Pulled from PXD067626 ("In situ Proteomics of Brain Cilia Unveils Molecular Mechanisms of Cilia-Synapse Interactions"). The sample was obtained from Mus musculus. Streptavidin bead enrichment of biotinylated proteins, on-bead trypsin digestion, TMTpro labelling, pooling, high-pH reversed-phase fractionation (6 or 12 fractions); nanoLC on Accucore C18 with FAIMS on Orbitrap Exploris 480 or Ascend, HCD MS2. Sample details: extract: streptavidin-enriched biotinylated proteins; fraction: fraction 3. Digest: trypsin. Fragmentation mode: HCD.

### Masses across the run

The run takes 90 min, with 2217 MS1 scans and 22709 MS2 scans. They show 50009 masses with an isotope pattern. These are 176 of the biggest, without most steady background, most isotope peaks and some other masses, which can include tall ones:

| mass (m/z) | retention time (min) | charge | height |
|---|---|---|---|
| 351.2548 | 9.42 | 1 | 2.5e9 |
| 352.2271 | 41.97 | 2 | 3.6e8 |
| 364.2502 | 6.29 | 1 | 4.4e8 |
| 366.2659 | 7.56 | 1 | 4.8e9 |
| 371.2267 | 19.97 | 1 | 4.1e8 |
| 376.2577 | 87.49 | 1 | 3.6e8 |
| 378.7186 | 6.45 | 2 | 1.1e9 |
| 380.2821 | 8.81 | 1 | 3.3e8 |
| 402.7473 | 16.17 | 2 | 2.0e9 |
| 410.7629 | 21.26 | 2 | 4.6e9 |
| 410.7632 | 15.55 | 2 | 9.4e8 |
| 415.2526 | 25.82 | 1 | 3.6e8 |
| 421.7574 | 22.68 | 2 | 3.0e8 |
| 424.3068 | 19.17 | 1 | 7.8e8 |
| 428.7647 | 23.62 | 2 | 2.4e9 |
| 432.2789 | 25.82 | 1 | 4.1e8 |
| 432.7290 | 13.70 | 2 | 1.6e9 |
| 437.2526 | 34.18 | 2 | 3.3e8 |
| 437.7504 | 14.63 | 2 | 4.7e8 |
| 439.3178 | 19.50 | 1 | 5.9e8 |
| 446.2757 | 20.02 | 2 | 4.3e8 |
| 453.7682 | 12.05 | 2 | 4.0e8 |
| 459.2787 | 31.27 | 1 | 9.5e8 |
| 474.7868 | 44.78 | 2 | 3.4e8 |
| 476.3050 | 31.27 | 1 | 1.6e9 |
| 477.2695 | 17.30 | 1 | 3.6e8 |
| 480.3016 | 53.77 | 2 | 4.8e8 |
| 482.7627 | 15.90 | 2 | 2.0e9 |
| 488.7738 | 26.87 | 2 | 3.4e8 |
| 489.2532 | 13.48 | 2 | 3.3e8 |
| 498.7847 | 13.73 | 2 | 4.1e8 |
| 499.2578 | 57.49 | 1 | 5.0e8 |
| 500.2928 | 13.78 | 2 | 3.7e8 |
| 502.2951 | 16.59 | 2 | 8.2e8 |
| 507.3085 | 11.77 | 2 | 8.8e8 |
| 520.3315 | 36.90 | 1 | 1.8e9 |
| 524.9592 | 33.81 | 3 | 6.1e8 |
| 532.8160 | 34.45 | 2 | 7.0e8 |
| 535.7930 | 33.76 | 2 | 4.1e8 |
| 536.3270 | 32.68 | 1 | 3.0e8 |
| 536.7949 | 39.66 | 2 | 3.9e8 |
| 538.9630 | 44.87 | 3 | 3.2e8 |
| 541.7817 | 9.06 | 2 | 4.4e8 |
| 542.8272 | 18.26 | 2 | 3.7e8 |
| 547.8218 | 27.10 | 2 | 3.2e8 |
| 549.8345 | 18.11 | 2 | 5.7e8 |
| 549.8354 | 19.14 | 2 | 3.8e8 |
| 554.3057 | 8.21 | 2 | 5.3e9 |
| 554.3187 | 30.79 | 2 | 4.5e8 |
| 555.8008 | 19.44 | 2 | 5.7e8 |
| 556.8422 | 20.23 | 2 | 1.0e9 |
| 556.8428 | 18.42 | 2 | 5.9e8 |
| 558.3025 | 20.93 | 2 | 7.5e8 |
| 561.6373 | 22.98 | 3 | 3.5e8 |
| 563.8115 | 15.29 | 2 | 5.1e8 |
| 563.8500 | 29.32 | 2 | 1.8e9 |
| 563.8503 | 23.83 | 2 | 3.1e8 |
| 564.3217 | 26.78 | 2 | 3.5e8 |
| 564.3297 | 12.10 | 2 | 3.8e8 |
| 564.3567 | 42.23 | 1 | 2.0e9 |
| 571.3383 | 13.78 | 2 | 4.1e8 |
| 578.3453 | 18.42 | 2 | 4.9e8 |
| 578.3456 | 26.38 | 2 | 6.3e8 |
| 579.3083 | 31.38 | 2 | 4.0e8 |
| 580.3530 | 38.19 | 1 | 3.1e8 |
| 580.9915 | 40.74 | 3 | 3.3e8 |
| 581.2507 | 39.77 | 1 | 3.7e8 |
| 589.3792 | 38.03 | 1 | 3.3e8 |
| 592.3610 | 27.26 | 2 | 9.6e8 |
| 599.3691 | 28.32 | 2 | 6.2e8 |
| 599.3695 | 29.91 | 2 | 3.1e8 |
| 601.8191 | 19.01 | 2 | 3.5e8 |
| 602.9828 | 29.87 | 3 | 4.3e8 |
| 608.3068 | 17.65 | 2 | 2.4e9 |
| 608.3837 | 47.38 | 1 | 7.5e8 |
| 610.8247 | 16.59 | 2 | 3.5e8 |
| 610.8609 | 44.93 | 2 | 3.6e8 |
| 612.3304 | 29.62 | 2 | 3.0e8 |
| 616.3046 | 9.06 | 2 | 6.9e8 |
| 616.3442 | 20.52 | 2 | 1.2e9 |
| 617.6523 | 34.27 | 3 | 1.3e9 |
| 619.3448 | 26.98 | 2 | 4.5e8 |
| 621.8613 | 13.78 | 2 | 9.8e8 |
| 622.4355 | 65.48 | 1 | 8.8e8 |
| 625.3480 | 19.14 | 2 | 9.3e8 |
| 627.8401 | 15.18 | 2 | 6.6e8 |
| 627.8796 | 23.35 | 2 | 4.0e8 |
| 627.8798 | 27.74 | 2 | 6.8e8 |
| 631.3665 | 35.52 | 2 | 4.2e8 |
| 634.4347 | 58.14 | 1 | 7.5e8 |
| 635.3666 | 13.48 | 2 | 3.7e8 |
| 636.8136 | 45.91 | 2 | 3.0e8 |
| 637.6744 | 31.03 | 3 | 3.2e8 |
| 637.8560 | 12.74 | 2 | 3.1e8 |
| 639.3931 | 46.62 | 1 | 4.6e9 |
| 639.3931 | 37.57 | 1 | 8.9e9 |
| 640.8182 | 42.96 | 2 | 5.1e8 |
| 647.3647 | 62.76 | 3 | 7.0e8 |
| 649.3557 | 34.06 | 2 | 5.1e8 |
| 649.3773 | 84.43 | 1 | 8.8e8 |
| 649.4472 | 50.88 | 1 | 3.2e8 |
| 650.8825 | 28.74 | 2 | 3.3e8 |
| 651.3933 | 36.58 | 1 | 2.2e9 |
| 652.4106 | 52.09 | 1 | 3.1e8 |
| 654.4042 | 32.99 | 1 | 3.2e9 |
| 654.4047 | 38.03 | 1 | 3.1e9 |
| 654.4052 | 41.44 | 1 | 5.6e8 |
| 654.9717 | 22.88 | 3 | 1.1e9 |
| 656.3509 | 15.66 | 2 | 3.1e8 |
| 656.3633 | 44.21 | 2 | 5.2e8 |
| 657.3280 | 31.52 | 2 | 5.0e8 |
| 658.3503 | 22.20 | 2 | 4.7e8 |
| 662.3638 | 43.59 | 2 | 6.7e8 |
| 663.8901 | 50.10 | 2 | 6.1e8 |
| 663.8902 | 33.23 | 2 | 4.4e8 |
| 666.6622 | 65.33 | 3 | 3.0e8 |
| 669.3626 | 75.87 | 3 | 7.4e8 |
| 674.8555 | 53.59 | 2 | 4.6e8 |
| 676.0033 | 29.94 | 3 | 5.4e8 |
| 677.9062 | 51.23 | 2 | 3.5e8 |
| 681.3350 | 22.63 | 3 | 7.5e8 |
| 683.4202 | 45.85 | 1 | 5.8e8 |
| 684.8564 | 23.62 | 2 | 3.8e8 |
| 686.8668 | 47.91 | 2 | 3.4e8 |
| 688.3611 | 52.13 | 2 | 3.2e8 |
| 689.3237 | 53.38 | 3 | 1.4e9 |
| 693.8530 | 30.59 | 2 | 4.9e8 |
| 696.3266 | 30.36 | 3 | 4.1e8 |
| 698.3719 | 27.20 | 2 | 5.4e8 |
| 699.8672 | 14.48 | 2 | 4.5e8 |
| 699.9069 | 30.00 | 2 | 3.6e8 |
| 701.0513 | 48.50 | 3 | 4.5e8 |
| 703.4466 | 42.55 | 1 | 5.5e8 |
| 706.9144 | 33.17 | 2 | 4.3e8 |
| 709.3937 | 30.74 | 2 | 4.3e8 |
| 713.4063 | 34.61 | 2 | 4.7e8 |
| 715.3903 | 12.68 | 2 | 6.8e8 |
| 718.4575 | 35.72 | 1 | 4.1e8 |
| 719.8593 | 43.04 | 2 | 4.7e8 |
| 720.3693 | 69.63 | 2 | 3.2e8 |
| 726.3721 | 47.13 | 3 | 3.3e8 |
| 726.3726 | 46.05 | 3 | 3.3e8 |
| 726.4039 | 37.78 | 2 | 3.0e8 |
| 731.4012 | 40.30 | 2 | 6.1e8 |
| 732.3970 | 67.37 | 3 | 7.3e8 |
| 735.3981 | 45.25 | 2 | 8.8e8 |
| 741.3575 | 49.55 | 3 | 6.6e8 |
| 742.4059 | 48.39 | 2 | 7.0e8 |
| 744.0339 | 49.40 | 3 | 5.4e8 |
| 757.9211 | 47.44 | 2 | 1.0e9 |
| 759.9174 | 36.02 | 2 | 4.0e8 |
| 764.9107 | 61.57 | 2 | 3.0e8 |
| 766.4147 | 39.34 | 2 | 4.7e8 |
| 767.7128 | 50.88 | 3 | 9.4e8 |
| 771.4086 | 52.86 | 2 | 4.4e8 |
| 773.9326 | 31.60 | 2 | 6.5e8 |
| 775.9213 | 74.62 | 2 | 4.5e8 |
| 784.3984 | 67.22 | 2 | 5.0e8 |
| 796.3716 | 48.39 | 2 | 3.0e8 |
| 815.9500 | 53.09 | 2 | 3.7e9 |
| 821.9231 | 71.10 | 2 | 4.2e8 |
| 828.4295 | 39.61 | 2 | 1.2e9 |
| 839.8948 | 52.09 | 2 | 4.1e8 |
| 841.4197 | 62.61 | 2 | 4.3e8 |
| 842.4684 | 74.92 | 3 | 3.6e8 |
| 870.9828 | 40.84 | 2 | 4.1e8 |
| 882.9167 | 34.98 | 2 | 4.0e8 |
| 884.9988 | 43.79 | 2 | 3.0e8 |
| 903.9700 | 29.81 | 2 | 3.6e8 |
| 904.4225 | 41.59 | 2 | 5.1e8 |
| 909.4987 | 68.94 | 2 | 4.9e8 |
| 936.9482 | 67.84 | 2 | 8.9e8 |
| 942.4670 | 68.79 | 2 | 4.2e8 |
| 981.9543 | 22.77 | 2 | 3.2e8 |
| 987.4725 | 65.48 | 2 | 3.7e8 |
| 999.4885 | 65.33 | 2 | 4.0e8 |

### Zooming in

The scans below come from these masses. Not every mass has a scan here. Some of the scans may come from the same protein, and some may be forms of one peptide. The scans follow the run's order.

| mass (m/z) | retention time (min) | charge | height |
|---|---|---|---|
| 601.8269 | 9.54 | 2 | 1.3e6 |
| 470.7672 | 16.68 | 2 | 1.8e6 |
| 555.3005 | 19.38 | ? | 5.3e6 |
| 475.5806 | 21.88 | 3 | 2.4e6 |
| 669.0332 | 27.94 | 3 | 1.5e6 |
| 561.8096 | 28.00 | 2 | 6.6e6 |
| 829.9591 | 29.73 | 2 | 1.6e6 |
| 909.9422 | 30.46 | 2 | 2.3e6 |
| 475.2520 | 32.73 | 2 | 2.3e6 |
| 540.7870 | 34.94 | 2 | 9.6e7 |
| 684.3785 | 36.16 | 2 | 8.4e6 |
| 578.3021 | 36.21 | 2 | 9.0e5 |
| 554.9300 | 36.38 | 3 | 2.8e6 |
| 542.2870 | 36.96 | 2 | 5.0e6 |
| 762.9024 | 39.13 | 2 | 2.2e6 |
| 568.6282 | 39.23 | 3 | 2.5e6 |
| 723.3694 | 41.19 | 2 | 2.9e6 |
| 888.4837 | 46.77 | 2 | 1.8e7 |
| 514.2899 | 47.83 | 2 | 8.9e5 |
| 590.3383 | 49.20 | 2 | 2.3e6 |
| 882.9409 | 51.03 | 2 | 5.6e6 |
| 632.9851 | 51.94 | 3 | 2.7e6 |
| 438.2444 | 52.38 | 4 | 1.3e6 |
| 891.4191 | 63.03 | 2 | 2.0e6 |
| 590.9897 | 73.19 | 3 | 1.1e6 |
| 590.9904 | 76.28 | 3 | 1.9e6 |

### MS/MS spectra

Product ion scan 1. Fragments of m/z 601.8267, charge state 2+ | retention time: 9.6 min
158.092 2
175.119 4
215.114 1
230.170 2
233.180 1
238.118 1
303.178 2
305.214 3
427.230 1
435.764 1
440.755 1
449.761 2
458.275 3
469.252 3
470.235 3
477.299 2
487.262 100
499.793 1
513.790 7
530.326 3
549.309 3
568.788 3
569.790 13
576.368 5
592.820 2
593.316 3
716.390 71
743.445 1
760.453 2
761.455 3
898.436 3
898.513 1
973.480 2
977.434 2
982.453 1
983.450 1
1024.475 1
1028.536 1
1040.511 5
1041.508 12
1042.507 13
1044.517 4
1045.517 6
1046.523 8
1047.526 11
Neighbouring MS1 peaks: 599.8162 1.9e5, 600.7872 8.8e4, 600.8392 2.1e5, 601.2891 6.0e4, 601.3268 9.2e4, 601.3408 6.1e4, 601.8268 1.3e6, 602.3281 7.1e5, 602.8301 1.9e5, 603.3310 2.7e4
First choice: (tmtpro)-PQADPSAGR
Match probability: 0.95
Also possible: none
Protein: Wolframin (Wfs1, P56695)
Annotation: 158.09 is y1-NH3, 175.12 is y1, 215.11 is y2-NH3, 303.18 is y3, 305.21 is cleaved tag, 469.25 is y5-H2O, 470.24 is y5-NH3, 487.26 is y5, 530.33 is b2, 592.82 is p-H2O++, 593.32 is p-NH3++, 716.39 is b4, 1028.54 is b8

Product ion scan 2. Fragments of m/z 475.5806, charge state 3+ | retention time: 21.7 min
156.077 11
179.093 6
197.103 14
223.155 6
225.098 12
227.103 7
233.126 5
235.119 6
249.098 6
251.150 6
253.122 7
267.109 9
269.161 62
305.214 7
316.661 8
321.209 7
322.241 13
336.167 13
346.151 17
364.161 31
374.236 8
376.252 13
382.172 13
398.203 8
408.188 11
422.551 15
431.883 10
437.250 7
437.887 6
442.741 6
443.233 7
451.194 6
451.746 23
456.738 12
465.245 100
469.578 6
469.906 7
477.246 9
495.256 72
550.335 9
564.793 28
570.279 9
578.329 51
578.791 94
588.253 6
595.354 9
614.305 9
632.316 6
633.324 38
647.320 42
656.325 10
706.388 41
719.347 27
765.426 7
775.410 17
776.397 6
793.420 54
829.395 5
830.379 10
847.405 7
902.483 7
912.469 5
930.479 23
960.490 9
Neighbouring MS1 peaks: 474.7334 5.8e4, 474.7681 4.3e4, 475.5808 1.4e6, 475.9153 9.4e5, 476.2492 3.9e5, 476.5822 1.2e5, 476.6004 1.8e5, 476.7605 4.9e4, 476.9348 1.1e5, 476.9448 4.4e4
First choice: (tmtpro)-C(cam)LQSHPEHI
Match probability: 0.99
Also possible: none
Protein: Glycerol-3-phosphate dehydrogenase 1-like protein (Gpd1l, Q3ULJ0)
Annotation: 197.10 is int(SH-CO), 225.10 is int(SH), 227.10 is int(PE), 235.12 is int(HP), 249.10 is int(EH-H2O), 251.15 is y2-H2O, 267.11 is int(EH), 269.16 is y2, 305.21 is cleaved tag, 316.66 is y5++, 346.15 is int(HPE-H2O), 364.16 is int(HPE), 398.20 is y3, 437.25 is a1, 451.19 is int(SHPE), 456.74 is b5-H2O++, 465.25 is b1, 469.58 is p-H2O+++, 469.91 is p-NH3+++, 477.25 is y4-H2O, 495.26 is y4, 550.34 is a2, 570.28 is b7-NH3++, 578.33 is b2, 578.79 is b7++, 614.31 is y5-H2O, 632.32 is y5, 647.32 is b8++, 706.39 is b3, 719.35 is y6, 765.43 is a4, 775.41 is b4-H2O, 776.40 is b4-NH3, 793.42 is b4, 829.40 is y7-H2O, 830.38 is y7-NH3, 847.41 is y7, 902.48 is a5, 912.47 is b5-H2O, 930.48 is b5, 960.49 is y8

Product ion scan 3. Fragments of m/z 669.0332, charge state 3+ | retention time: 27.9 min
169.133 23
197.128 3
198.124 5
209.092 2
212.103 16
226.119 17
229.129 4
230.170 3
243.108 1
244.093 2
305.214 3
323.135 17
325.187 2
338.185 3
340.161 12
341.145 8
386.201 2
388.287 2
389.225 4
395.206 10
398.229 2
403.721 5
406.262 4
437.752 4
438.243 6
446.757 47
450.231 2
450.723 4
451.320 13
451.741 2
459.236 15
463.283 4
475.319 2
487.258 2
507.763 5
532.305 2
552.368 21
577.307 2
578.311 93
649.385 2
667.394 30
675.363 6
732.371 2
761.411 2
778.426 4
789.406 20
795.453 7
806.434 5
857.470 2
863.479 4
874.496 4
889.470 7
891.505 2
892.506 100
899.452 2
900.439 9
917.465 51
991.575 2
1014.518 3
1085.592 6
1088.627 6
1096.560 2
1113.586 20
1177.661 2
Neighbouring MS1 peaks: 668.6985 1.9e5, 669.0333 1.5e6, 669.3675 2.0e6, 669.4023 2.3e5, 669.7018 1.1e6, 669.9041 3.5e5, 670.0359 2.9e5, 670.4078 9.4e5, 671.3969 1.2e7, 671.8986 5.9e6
First choice: (tmtpro)-TGDPNQPVPQDTK(tmtpro)
Match probability: 0.99
Also possible: none
Protein: Neuroligin-2 (Nlgn2, Q69ZK9) (or a close relative)
Annotation: 169.13 is int(PV-CO), 197.13 is int(PV), 198.12 is int(QP-CO), 212.10 is int(PN), 226.12 is int(QP), 243.11 is int(NQ), 244.09 is int(QD), 305.21 is cleaved tag, 325.19 is int(QPV), 340.16 is int(PNQ), 341.15 is int(PQD), 389.23 is y4-H2O++, 398.23 is y4++, 406.26 is b1, 437.75 is y5-H2O++, 438.24 is y5-NH3++, 446.76 is y5++, 451.32 is y1, 463.28 is b2, 552.37 is y2, 578.31 is b3, 649.39 is y3-H2O, 667.39 is y3, 675.36 is b4, 761.41 is a5, 778.43 is y4-NH3, 789.41 is b5, 795.45 is y4, 874.50 is y5-H2O, 889.47 is a6, 892.51 is y5, 899.45 is b6-H2O, 900.44 is b6-NH3, 917.47 is b6, 991.58 is y6, 1014.52 is b7, 1085.59 is a8, 1088.63 is y7, 1096.56 is b8-NH3, 1113.59 is b8

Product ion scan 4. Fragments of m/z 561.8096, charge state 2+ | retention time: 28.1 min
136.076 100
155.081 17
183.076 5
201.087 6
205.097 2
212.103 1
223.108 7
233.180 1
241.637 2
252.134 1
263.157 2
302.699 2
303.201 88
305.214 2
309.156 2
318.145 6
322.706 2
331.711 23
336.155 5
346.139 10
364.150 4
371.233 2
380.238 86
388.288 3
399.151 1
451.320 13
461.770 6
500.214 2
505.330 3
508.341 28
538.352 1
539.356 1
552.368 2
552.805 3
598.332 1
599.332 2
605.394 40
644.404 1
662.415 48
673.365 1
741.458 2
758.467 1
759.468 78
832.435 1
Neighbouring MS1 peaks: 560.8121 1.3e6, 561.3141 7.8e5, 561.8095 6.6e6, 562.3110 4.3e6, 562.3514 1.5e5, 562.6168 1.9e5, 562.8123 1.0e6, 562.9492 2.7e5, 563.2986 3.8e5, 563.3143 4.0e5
First choice: (ac)-ASYPGPGK(tmtpro)
Match probability: 0.99
Also possible: none
Protein: AMP deaminase 2 (Ampd2, Q9DBT5)
Annotation: 136.08 is imm. Y, 155.08 is int(PG), 183.08 is b2-H2O, 201.09 is b2, 212.10 is int(GPG), 252.13 is int(PGP), 305.21 is cleaved tag, 309.16 is int(PGPG), 318.15 is int(YPG), 331.71 is y4++, 336.16 is a3, 346.14 is b3-H2O, 364.15 is b3, 380.24 is y5++, 451.32 is y1, 461.77 is y6++, 500.21 is b5-H2O, 508.34 is y2, 552.81 is p-H2O++, 605.39 is y3, 644.40 is y4-H2O, 662.42 is y4, 759.47 is y5

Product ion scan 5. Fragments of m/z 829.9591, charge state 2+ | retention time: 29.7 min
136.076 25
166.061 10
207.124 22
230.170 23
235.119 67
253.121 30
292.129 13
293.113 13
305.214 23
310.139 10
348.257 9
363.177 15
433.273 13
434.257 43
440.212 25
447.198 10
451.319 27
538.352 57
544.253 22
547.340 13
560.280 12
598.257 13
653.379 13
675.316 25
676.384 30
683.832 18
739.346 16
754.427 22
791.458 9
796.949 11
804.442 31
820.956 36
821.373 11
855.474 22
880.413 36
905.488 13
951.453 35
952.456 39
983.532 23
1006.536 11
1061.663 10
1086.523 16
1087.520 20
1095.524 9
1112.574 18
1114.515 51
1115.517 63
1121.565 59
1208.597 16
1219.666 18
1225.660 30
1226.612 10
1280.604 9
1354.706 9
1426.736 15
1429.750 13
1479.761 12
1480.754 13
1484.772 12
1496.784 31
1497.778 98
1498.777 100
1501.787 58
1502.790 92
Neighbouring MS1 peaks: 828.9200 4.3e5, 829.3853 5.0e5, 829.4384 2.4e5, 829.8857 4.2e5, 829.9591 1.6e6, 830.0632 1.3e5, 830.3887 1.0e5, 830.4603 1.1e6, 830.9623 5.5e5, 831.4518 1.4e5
First choice: (tmtpro)-ELEQTTDSK(tmtpro)
Match probability: 0.99
Also possible: none
Protein: Synergin gamma (Synrg, Q5SV85)
Annotation: 305.21 is cleaved tag, 434.26 is b1, 451.32 is y1, 538.35 is y2, 547.34 is b2, 653.38 is y3, 676.38 is b3, 754.43 is y4, 804.44 is b4, 820.96 is p-H2O++, 855.47 is y5, 905.49 is b5, 983.53 is y6, 1006.54 is b6, 1112.57 is y7, 1121.57 is b7, 1208.60 is b8, 1225.66 is y8

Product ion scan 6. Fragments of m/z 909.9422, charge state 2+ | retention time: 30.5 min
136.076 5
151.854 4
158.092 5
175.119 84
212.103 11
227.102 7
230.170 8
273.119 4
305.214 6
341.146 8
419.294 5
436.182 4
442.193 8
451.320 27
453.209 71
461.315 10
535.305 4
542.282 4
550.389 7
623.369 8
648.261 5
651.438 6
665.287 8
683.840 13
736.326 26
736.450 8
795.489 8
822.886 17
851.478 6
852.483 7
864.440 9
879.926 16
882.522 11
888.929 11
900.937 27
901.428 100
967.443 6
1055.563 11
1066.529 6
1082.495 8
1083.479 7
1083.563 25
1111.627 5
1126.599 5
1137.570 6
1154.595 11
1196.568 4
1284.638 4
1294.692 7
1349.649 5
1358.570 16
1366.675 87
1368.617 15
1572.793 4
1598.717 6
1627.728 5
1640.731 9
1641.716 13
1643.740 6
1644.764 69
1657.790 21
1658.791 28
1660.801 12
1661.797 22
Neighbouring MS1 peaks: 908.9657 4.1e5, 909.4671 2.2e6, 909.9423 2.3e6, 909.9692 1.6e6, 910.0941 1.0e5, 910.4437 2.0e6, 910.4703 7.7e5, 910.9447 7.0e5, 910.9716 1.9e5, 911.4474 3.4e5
First choice: (tmtpro)-RYIC(cam)GEAPDYDR
Match probability: 0.90
Also possible: none
Protein: Glutathione S-transferase Mu 5 (Gstm5, P48774)
Annotation: 136.08 is imm. Y, 158.09 is y1-NH3, 175.12 is y1, 273.12 is y2-NH3, 305.21 is cleaved tag, 436.18 is y3-NH3, 453.21 is y3, 461.32 is b1, 542.28 is b6++, 648.26 is y5-NH3, 665.29 is y5, 683.84 is b9++, 736.33 is y6, 822.89 is b11++, 900.94 is p-H2O++, 901.43 is p-NH3++, 1055.56 is a6, 1066.53 is b6-NH3, 1083.56 is b6, 1126.60 is a7, 1137.57 is b7-NH3, 1154.60 is b7, 1349.65 is b9-NH3, 1358.57 is y11, 1366.68 is b9, 1627.73 is b11-NH3, 1644.76 is b11

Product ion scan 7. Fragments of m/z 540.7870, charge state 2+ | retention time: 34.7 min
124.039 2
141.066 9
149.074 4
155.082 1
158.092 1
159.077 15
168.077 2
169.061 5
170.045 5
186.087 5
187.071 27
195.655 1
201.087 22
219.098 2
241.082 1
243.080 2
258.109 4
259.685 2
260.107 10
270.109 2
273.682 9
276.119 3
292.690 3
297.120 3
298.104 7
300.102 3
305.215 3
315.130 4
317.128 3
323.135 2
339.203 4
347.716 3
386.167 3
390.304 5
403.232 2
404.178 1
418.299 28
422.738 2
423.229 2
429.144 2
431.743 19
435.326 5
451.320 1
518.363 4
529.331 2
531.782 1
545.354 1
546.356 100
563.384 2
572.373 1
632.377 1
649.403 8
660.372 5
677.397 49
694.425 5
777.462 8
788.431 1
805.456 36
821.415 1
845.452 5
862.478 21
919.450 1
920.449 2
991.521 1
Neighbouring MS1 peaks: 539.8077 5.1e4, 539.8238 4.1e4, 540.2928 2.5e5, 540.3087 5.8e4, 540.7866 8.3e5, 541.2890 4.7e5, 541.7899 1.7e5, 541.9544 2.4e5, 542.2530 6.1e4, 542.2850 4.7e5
First choice: (tmtpro)-LQMQGEA
Match probability: 0.99
Also possible: none
Protein: Mitochondrial uncoupling protein 4 (Slc25a27, Q9D6D0)
Annotation: 158.09 is int(QG-CO), 159.08 is int(GE-CO), 169.06 is int(GE-H2O), 186.09 is int(QG), 187.07 is int(GE), 201.09 is y2-H2O, 219.10 is y2, 258.11 is y3-H2O, 260.11 is int(QM), 276.12 is y3, 297.12 is int(QGE-H2O), 305.22 is cleaved tag, 315.13 is int(QGE), 317.13 is int(MQG), 386.17 is y4-H2O, 390.30 is a1, 404.18 is y4, 418.30 is b1, 518.36 is a2, 529.33 is b2-NH3, 531.78 is p-H2O++, 546.36 is b2, 649.40 is a3, 660.37 is b3-NH3, 677.40 is b3, 777.46 is a4, 788.43 is b4-NH3, 805.46 is b4, 845.45 is b5-NH3, 862.48 is b5, 991.52 is b6

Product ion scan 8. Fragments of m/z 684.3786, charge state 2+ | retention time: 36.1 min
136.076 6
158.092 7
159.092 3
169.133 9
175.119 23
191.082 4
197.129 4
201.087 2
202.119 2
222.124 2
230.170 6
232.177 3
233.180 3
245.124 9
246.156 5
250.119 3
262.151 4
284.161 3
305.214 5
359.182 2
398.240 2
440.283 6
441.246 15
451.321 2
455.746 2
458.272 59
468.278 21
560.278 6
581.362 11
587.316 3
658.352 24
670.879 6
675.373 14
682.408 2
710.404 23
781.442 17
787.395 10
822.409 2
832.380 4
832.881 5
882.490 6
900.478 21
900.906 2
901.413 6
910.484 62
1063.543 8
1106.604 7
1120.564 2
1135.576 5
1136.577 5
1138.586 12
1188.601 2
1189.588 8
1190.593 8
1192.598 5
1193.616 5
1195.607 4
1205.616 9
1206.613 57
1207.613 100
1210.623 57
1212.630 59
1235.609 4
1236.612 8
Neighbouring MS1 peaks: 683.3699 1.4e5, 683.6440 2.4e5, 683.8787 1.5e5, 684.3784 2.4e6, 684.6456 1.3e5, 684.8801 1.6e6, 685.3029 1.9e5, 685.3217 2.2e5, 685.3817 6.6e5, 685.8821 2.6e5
First choice: (tmtpro)-YLEAEPVSR
Match probability: 0.99
Also possible: none
Protein: Ergosterol biosynthetic protein 28 homolog (Erg28, Q9ERY9)
Annotation: 136.08 is imm. Y, 158.09 is y1-NH3, 169.13 is int(PV-CO), 175.12 is y1, 197.13 is int(PV), 201.09 is int(EA), 245.12 is y2-NH3, 262.15 is y2, 284.16 is int(PVS), 305.21 is cleaved tag, 440.28 is a1, 441.25 is y4-NH3, 458.27 is y4, 468.28 is b1, 581.36 is b2, 587.32 is y5, 658.35 is y6, 675.37 is p-H2O++, 682.41 is a3, 710.40 is b3, 781.44 is b4, 787.40 is y7, 882.49 is a5, 900.48 is y8, 910.48 is b5, 1106.60 is b7

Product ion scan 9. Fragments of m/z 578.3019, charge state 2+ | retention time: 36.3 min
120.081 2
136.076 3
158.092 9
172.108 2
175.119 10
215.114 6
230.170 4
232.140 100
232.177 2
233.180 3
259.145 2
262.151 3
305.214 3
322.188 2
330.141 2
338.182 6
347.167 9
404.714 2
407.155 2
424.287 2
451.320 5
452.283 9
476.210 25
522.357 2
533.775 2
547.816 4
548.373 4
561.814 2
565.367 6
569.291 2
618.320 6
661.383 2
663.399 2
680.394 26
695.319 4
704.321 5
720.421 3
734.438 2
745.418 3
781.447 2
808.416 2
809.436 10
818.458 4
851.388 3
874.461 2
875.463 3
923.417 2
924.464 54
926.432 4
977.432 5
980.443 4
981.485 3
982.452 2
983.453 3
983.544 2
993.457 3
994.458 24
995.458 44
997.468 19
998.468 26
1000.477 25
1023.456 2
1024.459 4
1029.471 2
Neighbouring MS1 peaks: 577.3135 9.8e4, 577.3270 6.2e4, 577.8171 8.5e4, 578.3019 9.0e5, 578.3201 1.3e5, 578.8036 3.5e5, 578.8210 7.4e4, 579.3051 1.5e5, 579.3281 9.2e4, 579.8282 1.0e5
First choice: (tmtpro)-FLDEDGR
Match probability: 0.99
Also possible: none
Protein: Cytochrome P450 2S1 (Cyp2s1, Q9DBX6)
Annotation: 120.08 is imm. F, 158.09 is y1-NH3, 175.12 is y1, 215.11 is y2-NH3, 232.14 is y2, 305.21 is cleaved tag, 330.14 is y3-NH3, 347.17 is y3, 424.29 is a1, 452.28 is b1, 476.21 is y4, 565.37 is b2, 569.29 is p-H2O++, 680.39 is b3, 704.32 is y6, 809.44 is b4, 924.46 is b5, 981.49 is b6

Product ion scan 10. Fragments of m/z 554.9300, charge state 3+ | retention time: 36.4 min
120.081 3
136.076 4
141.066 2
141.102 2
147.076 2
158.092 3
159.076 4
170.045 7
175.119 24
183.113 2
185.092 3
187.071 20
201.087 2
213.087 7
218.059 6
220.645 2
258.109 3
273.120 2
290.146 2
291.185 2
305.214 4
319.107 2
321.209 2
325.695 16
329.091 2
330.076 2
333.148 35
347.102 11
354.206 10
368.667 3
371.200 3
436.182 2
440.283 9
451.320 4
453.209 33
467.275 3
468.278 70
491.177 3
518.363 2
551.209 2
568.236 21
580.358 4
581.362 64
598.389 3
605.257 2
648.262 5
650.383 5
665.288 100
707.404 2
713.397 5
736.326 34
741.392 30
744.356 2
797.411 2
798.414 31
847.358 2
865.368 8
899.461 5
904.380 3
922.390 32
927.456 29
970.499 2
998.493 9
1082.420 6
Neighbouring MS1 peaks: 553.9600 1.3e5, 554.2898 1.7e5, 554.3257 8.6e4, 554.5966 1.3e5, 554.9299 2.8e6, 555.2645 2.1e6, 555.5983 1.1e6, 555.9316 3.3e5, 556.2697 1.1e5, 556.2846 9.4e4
Against scan 6, the neutral mass is about 156.10 Da lighter. The peaks in common include that scan's y1, y3, y5 and y6. Shifted by that mass: that scan's b6 to 927.46 (b5 here), b7 to 998.49 (b6 here).
First choice: (tmtpro)-YIC(cam)GEAPDYDR
Match probability: 0.99
Also possible: none
Protein: Glutathione S-transferase Mu 5 (Gstm5, P48774)
Annotation: 136.08 is imm. Y, 158.09 is y1-NH3, 159.08 is int(GE-CO), 175.12 is y1, 185.09 is int(PD-CO), 187.07 is int(GE), 201.09 is int(EA), 213.09 is int(PD), 218.06 is int(C(cam)G), 258.11 is int(GEA), 273.12 is y2-NH3, 290.15 is y2, 305.21 is cleaved tag, 329.09 is int(C(cam)GE-H2O), 333.15 is y5++, 347.10 is int(C(cam)GE), 368.67 is y6++, 436.18 is y3-NH3, 440.28 is a1, 453.21 is y3, 468.28 is b1, 491.18 is int(PDYD), 551.21 is y4-NH3, 568.24 is y4, 581.36 is b2, 648.26 is y5-NH3, 665.29 is y5, 713.40 is a3, 736.33 is y6, 741.39 is b3, 798.41 is b4, 847.36 is y7-H2O, 865.37 is y7, 899.46 is a5, 904.38 is y8-H2O, 922.39 is y8, 927.46 is b5, 970.50 is a6, 998.49 is b6, 1082.42 is y9

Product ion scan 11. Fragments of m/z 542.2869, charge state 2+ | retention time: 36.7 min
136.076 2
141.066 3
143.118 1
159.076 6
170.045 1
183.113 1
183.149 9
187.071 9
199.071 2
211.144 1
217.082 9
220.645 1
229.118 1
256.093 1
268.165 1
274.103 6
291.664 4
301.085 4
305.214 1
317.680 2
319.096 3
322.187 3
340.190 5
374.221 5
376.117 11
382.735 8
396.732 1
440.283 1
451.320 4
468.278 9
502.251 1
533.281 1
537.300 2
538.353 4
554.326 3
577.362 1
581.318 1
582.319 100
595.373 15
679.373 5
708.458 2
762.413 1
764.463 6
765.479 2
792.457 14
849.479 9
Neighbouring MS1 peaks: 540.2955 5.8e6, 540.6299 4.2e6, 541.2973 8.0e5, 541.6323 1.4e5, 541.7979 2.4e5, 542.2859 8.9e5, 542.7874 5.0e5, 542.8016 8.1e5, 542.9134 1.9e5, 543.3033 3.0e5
First choice: (tmtpro)-YNPIGES
Match probability: 0.98
Also possible: none
Protein: AMP deaminase 2 (Ampd2, Q9DBT5)
Annotation: 136.08 is imm. Y, 159.08 is int(GE-CO), 183.15 is int(PI-CO), 187.07 is int(GE), 211.14 is int(PI), 217.08 is y2-H2O, 268.17 is int(PIG), 274.10 is y3-H2O, 305.21 is cleaved tag, 440.28 is a1, 468.28 is b1, 502.25 is y5, 533.28 is p-H2O++, 554.33 is a2, 582.32 is b2, 679.37 is b3, 764.46 is a4, 792.46 is b4, 849.48 is b5

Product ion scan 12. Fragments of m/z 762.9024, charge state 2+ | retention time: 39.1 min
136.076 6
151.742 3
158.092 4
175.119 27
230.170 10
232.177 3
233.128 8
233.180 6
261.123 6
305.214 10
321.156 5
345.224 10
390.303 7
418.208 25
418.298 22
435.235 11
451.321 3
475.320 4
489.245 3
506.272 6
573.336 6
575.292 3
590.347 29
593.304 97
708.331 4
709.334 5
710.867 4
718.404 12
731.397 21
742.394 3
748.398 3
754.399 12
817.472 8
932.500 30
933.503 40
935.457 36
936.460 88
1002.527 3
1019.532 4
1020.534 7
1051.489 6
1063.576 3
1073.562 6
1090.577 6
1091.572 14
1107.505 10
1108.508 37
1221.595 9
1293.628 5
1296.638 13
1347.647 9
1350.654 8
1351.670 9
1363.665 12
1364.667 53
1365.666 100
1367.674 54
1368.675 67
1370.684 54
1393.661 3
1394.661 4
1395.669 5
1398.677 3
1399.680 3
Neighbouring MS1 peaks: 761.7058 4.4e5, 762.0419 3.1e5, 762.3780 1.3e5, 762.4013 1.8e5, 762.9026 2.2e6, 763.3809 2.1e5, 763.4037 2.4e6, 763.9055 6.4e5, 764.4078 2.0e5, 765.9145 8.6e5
First choice: (tmtpro)-LGDGAVDSAPYR
Match probability: 0.99
Also possible: none
Protein: Mitochondrial uncoupling protein 4 (Slc25a27, Q9D6D0)
Annotation: 136.08 is imm. Y, 158.09 is y1-NH3, 175.12 is y1, 305.21 is cleaved tag, 321.16 is y2-NH3, 390.30 is a1, 418.21 is y3-NH3, 418.30 is b1, 435.24 is y3, 475.32 is b2, 489.25 is y4-NH3, 506.27 is y4, 575.29 is y5-H2O, 590.35 is b3, 593.30 is y5, 708.33 is y6, 718.40 is b5, 817.47 is b6, 932.50 is b7, 935.46 is y9, 1019.53 is b8, 1090.58 is b9, 1107.51 is y11

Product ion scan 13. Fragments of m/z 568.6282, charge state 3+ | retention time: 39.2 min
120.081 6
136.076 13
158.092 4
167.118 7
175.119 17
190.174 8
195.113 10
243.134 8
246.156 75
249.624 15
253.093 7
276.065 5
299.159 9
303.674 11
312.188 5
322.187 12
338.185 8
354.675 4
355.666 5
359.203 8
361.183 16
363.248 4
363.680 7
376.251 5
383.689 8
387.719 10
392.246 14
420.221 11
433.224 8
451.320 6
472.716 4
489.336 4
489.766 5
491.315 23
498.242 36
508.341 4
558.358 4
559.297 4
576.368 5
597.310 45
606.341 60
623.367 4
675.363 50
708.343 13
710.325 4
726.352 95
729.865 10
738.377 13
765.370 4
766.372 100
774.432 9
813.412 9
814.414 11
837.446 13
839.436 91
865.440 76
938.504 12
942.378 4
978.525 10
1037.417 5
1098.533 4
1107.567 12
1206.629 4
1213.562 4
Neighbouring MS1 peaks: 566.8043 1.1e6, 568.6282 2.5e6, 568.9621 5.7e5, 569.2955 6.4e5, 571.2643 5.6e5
First choice: (tmtpro)-SVDC(cam)VIEVHDAR
Match probability: 0.99
Also possible: none
Protein: Mitochondrial ribosome-associated GTPase 1 (Mtg1, Q8R2R6)
Annotation: 158.09 is y1-NH3, 175.12 is y1, 243.13 is int(IE), 246.16 is y2, 249.62 is y4++, 253.09 is int(HD), 276.07 is int(DC(cam)), 299.16 is y5++, 354.68 is y6-H2O++, 361.18 is y3, 363.68 is y6++, 392.25 is b1, 420.22 is y7++, 491.32 is b2, 498.24 is y4, 597.31 is y5, 606.34 is b3, 708.34 is y6-H2O, 726.35 is y6, 729.87 is b10++, 738.38 is a4, 766.37 is b4, 837.45 is a5, 839.44 is y7, 865.44 is b5, 938.50 is y8, 978.53 is b6, 1098.53 is y9, 1107.57 is b7, 1206.63 is b8, 1213.56 is y10

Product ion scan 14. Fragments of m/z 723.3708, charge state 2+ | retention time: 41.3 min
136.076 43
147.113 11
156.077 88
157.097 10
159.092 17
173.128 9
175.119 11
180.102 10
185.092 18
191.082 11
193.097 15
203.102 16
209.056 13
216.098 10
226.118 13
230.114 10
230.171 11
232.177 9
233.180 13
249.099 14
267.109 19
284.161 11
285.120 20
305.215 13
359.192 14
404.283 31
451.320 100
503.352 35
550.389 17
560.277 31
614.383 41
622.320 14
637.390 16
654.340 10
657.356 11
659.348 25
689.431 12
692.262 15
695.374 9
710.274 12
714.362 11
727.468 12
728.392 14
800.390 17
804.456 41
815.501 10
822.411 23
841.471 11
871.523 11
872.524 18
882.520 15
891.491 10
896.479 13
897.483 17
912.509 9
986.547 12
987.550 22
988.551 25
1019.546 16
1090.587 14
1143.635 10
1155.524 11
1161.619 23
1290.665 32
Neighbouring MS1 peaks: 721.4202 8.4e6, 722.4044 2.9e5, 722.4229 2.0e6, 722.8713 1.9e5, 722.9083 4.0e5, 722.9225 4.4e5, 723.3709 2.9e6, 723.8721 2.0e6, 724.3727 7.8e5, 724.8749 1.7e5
First choice: (tmtpro)-VVWDSQAAEH
Match probability: 0.99
Also possible: none
Protein: Chitinase domain-containing protein 1 (Chid1, Q922Q9)
Annotation: 156.08 is y1, 159.09 is imm. W, 267.11 is y2-H2O, 285.12 is y2, 305.22 is cleaved tag, 404.28 is b1, 503.35 is b2, 689.43 is b3, 714.36 is p-H2O++, 804.46 is b4, 891.49 is b5, 1019.55 is b6, 1090.59 is b7, 1161.62 is b8, 1290.67 is b9

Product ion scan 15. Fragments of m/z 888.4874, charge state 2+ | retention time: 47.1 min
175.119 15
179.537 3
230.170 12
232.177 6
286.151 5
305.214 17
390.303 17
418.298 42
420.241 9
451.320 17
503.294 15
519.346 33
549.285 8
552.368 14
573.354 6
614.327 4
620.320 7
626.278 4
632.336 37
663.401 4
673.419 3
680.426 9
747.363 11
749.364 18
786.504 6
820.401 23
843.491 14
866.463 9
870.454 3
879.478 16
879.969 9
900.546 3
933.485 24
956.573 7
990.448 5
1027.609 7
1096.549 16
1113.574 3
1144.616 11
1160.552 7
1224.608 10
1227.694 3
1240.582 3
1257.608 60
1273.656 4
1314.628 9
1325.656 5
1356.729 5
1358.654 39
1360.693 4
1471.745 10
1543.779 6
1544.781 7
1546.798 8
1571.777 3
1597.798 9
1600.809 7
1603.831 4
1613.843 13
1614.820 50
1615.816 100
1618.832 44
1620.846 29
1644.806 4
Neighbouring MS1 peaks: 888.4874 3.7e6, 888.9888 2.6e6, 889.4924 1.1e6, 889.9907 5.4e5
First choice: (tmtpro)-DEAEALYQTK(tmtpro)
Match probability: 0.99
Also possible: none
Protein: Keratin, type II cytoskeletal 1b (Krt77, Q6IFZ6) (or a close relative), a common contaminant
Annotation: 305.21 is cleaved tag, 420.24 is b1, 451.32 is y1, 549.29 is b2, 552.37 is y2, 620.32 is b3, 663.40 is y3-NH3, 680.43 is y3, 749.36 is b4, 820.40 is b5, 843.49 is y4, 879.48 is p-H2O++, 879.97 is p-NH3++, 933.49 is b6, 956.57 is y5, 1027.61 is y6, 1096.55 is b7, 1224.61 is b8, 1227.69 is y8, 1325.66 is b9, 1356.73 is y9

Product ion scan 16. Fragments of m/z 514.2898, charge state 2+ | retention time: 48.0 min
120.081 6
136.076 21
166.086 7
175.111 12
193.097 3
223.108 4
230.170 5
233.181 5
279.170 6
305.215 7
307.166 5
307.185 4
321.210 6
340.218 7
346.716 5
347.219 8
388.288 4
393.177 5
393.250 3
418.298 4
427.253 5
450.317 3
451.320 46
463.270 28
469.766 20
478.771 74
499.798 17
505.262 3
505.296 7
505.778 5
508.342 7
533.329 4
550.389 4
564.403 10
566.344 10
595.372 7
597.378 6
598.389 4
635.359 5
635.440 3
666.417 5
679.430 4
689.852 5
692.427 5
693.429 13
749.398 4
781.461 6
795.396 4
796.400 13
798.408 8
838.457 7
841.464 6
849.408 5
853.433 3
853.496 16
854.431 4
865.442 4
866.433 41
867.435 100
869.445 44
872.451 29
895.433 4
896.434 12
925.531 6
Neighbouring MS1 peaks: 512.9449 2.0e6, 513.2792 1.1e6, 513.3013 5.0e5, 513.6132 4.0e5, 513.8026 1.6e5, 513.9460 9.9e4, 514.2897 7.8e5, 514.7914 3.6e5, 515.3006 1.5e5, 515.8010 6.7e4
First choice: unidentified

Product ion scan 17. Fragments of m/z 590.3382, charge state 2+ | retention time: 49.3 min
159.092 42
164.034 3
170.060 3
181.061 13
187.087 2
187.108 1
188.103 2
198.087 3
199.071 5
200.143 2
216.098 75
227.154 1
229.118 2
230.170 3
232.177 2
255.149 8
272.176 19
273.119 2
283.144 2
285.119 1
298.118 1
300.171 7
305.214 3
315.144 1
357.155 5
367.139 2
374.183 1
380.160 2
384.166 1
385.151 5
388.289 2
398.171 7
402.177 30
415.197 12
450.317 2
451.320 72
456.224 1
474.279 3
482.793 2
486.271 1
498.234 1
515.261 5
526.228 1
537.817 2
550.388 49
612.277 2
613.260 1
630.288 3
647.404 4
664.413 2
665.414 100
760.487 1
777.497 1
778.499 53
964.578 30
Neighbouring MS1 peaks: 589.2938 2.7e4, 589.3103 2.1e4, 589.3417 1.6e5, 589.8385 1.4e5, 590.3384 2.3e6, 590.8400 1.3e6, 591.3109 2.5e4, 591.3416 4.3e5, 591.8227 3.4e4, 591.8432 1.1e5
First choice: SQWLDVK(tmtpro)
Match probability: 0.98
Also possible: none
Protein: Glutathione S-transferase Mu 5 (Gstm5, P48774)
Annotation: 159.09 is imm. W, 188.10 is a2, 198.09 is b2-H2O, 199.07 is b2-NH3, 216.10 is b2, 229.12 is int(LD), 272.18 is int(WL-CO), 300.17 is int(WL), 305.21 is cleaved tag, 315.14 is int(QW), 374.18 is a3, 384.17 is b3-H2O, 385.15 is b3-NH3, 402.18 is b3, 415.20 is int(WLD), 451.32 is y1, 474.28 is y5-NH3++, 482.79 is y5++, 498.23 is b4-NH3, 515.26 is b4, 537.82 is y6-H2O++, 550.39 is y2, 612.28 is b5-H2O, 613.26 is b5-NH3, 630.29 is b5, 647.40 is y3-H2O, 665.41 is y3, 760.49 is y4-H2O, 778.50 is y4, 964.58 is y5

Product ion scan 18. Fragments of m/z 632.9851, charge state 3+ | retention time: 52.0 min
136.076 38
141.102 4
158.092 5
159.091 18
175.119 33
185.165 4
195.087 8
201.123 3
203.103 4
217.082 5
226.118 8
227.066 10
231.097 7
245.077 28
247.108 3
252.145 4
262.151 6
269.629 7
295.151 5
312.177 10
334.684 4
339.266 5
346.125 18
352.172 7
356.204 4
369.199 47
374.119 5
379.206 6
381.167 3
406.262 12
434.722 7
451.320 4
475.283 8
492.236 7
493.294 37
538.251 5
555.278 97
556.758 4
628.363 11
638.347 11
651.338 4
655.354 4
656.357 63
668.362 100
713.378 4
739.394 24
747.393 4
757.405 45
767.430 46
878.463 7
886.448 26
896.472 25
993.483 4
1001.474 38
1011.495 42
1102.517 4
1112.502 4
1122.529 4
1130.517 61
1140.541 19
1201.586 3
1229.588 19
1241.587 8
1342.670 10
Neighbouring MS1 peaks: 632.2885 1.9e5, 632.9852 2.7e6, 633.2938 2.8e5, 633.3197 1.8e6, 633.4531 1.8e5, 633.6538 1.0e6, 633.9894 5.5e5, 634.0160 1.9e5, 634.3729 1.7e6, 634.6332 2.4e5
First choice: (tmtpro)-TSYTEDEVLWGHR
Match probability: 0.99
Also possible: none
Protein: G protein-activated inward rectifier potassium channel 1 (Kcnj3, P63250)
Annotation: 136.08 is imm. Y, 158.09 is y1-NH3, 159.09 is imm. W, 175.12 is y1, 195.09 is int(GH), 203.10 is int(TE-CO), 217.08 is int(ED-CO), 227.07 is int(ED-H2O), 231.10 is int(TE), 245.08 is int(ED), 269.63 is y4-NH3++, 295.15 is y2-NH3, 312.18 is y2, 334.68 is y5++, 346.13 is int(TED), 352.17 is y3-NH3, 369.20 is y3, 374.12 is int(EDE), 381.17 is int(WGH), 406.26 is b1, 475.28 is b2-H2O, 493.29 is b2, 538.25 is y4-NH3, 555.28 is y4, 628.36 is a3, 638.35 is b3-H2O, 651.34 is y5-NH3, 656.36 is b3, 668.36 is y5, 739.39 is b4-H2O, 757.41 is b4, 767.43 is y6, 878.46 is y7-H2O, 886.45 is b5, 896.47 is y7, 993.48 is y8-H2O, 1001.47 is b6, 1011.50 is y8, 1102.52 is a7, 1112.50 is b7-H2O, 1122.53 is y9-H2O, 1130.52 is b7, 1140.54 is y9, 1201.59 is a8, 1229.59 is b8, 1241.59 is y10, 1342.67 is b9

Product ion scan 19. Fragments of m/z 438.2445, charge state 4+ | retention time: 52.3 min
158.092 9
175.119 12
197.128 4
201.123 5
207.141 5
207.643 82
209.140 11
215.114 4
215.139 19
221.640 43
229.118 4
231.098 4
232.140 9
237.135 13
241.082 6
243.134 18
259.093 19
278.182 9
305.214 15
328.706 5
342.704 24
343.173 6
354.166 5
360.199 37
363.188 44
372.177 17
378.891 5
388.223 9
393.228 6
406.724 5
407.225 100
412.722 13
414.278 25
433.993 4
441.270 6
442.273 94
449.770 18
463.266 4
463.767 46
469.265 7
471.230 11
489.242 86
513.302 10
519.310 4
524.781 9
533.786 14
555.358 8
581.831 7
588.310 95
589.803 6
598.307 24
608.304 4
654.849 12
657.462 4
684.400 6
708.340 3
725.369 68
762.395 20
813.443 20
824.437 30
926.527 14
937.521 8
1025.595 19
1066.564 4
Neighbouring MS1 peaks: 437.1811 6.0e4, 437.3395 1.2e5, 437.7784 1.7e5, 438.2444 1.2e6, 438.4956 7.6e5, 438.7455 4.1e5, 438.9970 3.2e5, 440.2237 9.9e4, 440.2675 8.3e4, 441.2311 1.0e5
First choice: (tmtpro)-HLEEIVHVEQGR
Match probability: 0.99
Also possible: none
Protein: AMP deaminase 2 (Ampd2, Q9DBT5)
Annotation: 158.09 is y1-NH3, 175.12 is y1, 201.12 is int(VE-CO), 209.14 is int(VH-CO), 215.11 is y2-NH3, 215.14 is int(LE-CO), 221.64 is b1++, 229.12 is int(VE), 231.10 is int(EE-CO), 232.14 is y2, 237.14 is int(VH), 241.08 is int(EE-H2O), 243.13 is int(LE), 259.09 is int(EE), 278.18 is b2++, 305.21 is cleaved tag, 342.70 is b3++, 343.17 is y3-NH3, 354.17 is int(LEE-H2O), 360.20 is y3, 363.19 is y6++, 372.18 is int(LEE), 388.22 is b7+++, 407.23 is b4++, 412.72 is y7++, 414.28 is a1, 433.99 is p-NH3++++, 442.27 is b1, 463.77 is b5++, 469.27 is y8++, 471.23 is y4-H2O, 489.24 is y4, 513.30 is b6++, 524.78 is y9-H2O++, 533.79 is y9++, 555.36 is b2, 581.83 is b7++, 588.31 is y5, 598.31 is y10++, 654.85 is y11++, 684.40 is b3, 708.34 is y6-NH3, 725.37 is y6, 813.44 is b4, 824.44 is y7, 926.53 is b5, 937.52 is y8, 1025.60 is b6, 1066.56 is y9

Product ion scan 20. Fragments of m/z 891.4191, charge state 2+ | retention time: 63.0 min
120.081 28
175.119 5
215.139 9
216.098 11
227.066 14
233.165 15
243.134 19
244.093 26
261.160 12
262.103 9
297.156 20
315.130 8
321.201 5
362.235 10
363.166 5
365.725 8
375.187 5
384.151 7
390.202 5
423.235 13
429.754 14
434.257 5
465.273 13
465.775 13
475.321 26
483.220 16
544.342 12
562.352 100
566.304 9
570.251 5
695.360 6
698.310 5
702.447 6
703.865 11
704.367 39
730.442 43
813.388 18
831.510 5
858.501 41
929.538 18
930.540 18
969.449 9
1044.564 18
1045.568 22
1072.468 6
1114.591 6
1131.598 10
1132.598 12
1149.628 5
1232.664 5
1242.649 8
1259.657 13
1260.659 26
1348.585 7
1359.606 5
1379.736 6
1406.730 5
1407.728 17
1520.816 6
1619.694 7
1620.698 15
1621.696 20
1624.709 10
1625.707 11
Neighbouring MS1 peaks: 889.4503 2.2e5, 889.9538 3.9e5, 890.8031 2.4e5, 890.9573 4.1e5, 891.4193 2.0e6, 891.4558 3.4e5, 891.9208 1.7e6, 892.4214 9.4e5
First choice: (tmtpro)-EFESGDFQDFTR
Match probability: 0.90
Also possible: none
Protein: Synergin gamma (Synrg, Q5SV85)
Annotation: 120.08 is imm. F, 175.12 is y1, 423.24 is y3, 434.26 is b1, 813.39 is y6, 969.45 is b6, 1072.47 is y9, 1348.59 is y11, 1359.61 is b9

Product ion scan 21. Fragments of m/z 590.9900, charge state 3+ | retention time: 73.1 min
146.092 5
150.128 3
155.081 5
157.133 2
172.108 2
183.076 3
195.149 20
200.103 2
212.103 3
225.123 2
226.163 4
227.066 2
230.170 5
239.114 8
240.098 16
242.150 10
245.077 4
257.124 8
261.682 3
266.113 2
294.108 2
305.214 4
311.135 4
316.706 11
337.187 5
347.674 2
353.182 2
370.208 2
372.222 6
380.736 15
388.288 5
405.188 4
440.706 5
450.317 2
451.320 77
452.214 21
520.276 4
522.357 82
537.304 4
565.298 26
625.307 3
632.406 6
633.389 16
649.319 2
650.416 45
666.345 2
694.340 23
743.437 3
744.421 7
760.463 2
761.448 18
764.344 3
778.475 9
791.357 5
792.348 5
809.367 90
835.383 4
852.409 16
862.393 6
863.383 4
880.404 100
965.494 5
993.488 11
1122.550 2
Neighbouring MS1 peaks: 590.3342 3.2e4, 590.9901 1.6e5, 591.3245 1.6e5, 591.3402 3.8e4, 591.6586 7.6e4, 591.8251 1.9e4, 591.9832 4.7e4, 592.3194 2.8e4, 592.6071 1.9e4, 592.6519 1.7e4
First choice: (tmtpro)-DMEEALQQAK(tmtpro)
Match probability: 0.99
Also possible: none
Protein: Keratin, type II cytoskeletal 1b (Krt77, Q6IFZ6) (or a close relative), a common contaminant
Annotation: 172.11 is int(QA-CO), 200.10 is int(QA), 226.16 is y1++, 242.15 is int(LQ), 257.12 is int(QQ), 261.68 is y2++, 305.21 is cleaved tag, 370.21 is int(LQQ), 451.32 is y1, 522.36 is y2, 632.41 is y3-H2O, 633.39 is y3-NH3, 650.42 is y3, 760.46 is y4-H2O, 761.45 is y4-NH3, 778.48 is y4, 791.36 is b4-H2O, 809.37 is b4, 852.41 is a5, 862.39 is b5-H2O, 880.40 is b5, 965.49 is a6, 993.49 is b6

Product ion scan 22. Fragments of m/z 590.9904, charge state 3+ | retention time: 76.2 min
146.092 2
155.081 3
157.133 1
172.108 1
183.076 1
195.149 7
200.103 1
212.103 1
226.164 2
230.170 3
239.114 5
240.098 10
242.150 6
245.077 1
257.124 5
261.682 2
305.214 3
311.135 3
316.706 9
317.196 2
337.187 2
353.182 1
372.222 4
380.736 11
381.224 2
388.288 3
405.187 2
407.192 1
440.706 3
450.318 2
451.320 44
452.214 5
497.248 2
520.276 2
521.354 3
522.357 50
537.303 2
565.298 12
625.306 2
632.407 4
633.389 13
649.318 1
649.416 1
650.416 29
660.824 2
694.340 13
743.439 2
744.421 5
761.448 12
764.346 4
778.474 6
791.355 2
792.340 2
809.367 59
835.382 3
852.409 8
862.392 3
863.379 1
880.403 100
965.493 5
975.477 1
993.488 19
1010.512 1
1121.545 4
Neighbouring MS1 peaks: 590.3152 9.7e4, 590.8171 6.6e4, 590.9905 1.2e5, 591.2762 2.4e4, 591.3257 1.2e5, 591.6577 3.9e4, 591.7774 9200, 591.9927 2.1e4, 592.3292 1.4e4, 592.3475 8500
Same precursor as scan 21, but 3 min later. The peaks in common include that scan's b5, b6, y1, y1++, y2, y2++, y3 and y4.
First choice: (tmtpro)-DMEEALQQAK(tmtpro)
Match probability: 0.99
Also possible: none
Protein: Keratin, type II cytoskeletal 1b (Krt77, Q6IFZ6) (or a close relative), a common contaminant
Annotation: 172.11 is int(QA-CO), 200.10 is int(QA), 226.16 is y1++, 242.15 is int(LQ), 257.12 is int(QQ), 261.68 is y2++, 305.21 is cleaved tag, 317.20 is y3-NH3++, 381.22 is y4-NH3++, 451.32 is y1, 522.36 is y2, 632.41 is y3-H2O, 633.39 is y3-NH3, 650.42 is y3, 761.45 is y4-NH3, 778.47 is y4, 791.36 is b4-H2O, 809.37 is b4, 852.41 is a5, 862.39 is b5-H2O, 880.40 is b5, 965.49 is a6, 975.48 is b6-H2O, 993.49 is b6, 1121.55 is b7

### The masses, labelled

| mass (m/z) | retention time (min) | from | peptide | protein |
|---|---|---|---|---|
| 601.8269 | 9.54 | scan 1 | (tmtpro)-PQADPSAGR | Wfs1 |
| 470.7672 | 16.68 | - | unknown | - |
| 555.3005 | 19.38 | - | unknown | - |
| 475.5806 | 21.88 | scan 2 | (tmtpro)-C(cam)LQSHPEHI | Gpd1l |
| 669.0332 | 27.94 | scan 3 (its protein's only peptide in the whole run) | (tmtpro)-TGDPNQPVPQDTK(tmtpro) | Nlgn2 (or a close relative) (rests on one peptide) |
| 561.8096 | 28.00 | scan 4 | (ac)-ASYPGPGK(tmtpro) | Ampd2 |
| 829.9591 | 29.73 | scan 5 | (tmtpro)-ELEQTTDSK(tmtpro) | Synrg |
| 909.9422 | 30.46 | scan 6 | (tmtpro)-RYIC(cam)GEAPDYDR | Gstm5 |
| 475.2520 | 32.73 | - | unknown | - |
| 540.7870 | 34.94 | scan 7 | (tmtpro)-LQMQGEA | Slc25a27 |
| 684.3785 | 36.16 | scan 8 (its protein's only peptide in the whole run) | (tmtpro)-YLEAEPVSR | Erg28 (rests on one peptide) |
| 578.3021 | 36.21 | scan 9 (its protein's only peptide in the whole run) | (tmtpro)-FLDEDGR | Cyp2s1 (rests on one peptide) |
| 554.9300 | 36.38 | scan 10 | (tmtpro)-YIC(cam)GEAPDYDR | Gstm5 |
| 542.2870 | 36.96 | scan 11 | (tmtpro)-YNPIGES | Ampd2 |
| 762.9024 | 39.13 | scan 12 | (tmtpro)-LGDGAVDSAPYR | Slc25a27 |
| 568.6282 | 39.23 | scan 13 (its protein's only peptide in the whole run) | (tmtpro)-SVDC(cam)VIEVHDAR | Mtg1 (rests on one peptide) |
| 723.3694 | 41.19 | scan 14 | (tmtpro)-VVWDSQAAEH | Chid1 |
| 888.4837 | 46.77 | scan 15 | (tmtpro)-DEAEALYQTK(tmtpro) | Krt77 (or a close relative), a contaminant |
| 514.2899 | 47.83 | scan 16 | unknown | - |
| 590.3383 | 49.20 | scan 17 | SQWLDVK(tmtpro) | Gstm5 |
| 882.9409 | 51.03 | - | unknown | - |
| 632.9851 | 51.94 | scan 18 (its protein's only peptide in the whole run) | (tmtpro)-TSYTEDEVLWGHR | Kcnj3 (rests on one peptide) |
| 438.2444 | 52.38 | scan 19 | (tmtpro)-HLEEIVHVEQGR | Ampd2 |
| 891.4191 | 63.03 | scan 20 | (tmtpro)-EFESGDFQDFTR | Synrg |
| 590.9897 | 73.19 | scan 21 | (tmtpro)-DMEEALQQAK(tmtpro) | Krt77 (or a close relative), a contaminant |
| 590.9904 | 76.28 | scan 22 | (tmtpro)-DMEEALQQAK(tmtpro) | Krt77 (or a close relative), a contaminant |

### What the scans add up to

- Scans 4, 11 and 19: 3 peptides of AMP deaminase 2 (Ampd2, Q9DBT5). These scans cover residues 2-9, 387-398 and 440-446 of its 824 residues.
- Scans 5 and 20: 2 peptides of Synergin gamma (Synrg, Q5SV85). These scans cover residues 540-548 and 971-982 of its 1306 residues.
- Scans 6, 10 and 17: 3 peptides of Glutathione S-transferase Mu 5 (Gstm5, P48774). These scans cover residues 35-53 of its 224 residues.
- Scans 7 and 12: 2 peptides of Mitochondrial uncoupling protein 4 (Slc25a27, Q9D6D0). These scans cover residues 46-52 and 57-68 of its 322 residues.
- Scans 15, 21 and 22: 2 peptides of Keratin, type II cytoskeletal 1b (Krt77, Q6IFZ6), a common contaminant. These scans cover residues 354-363 and 433-442 of its 572 residues.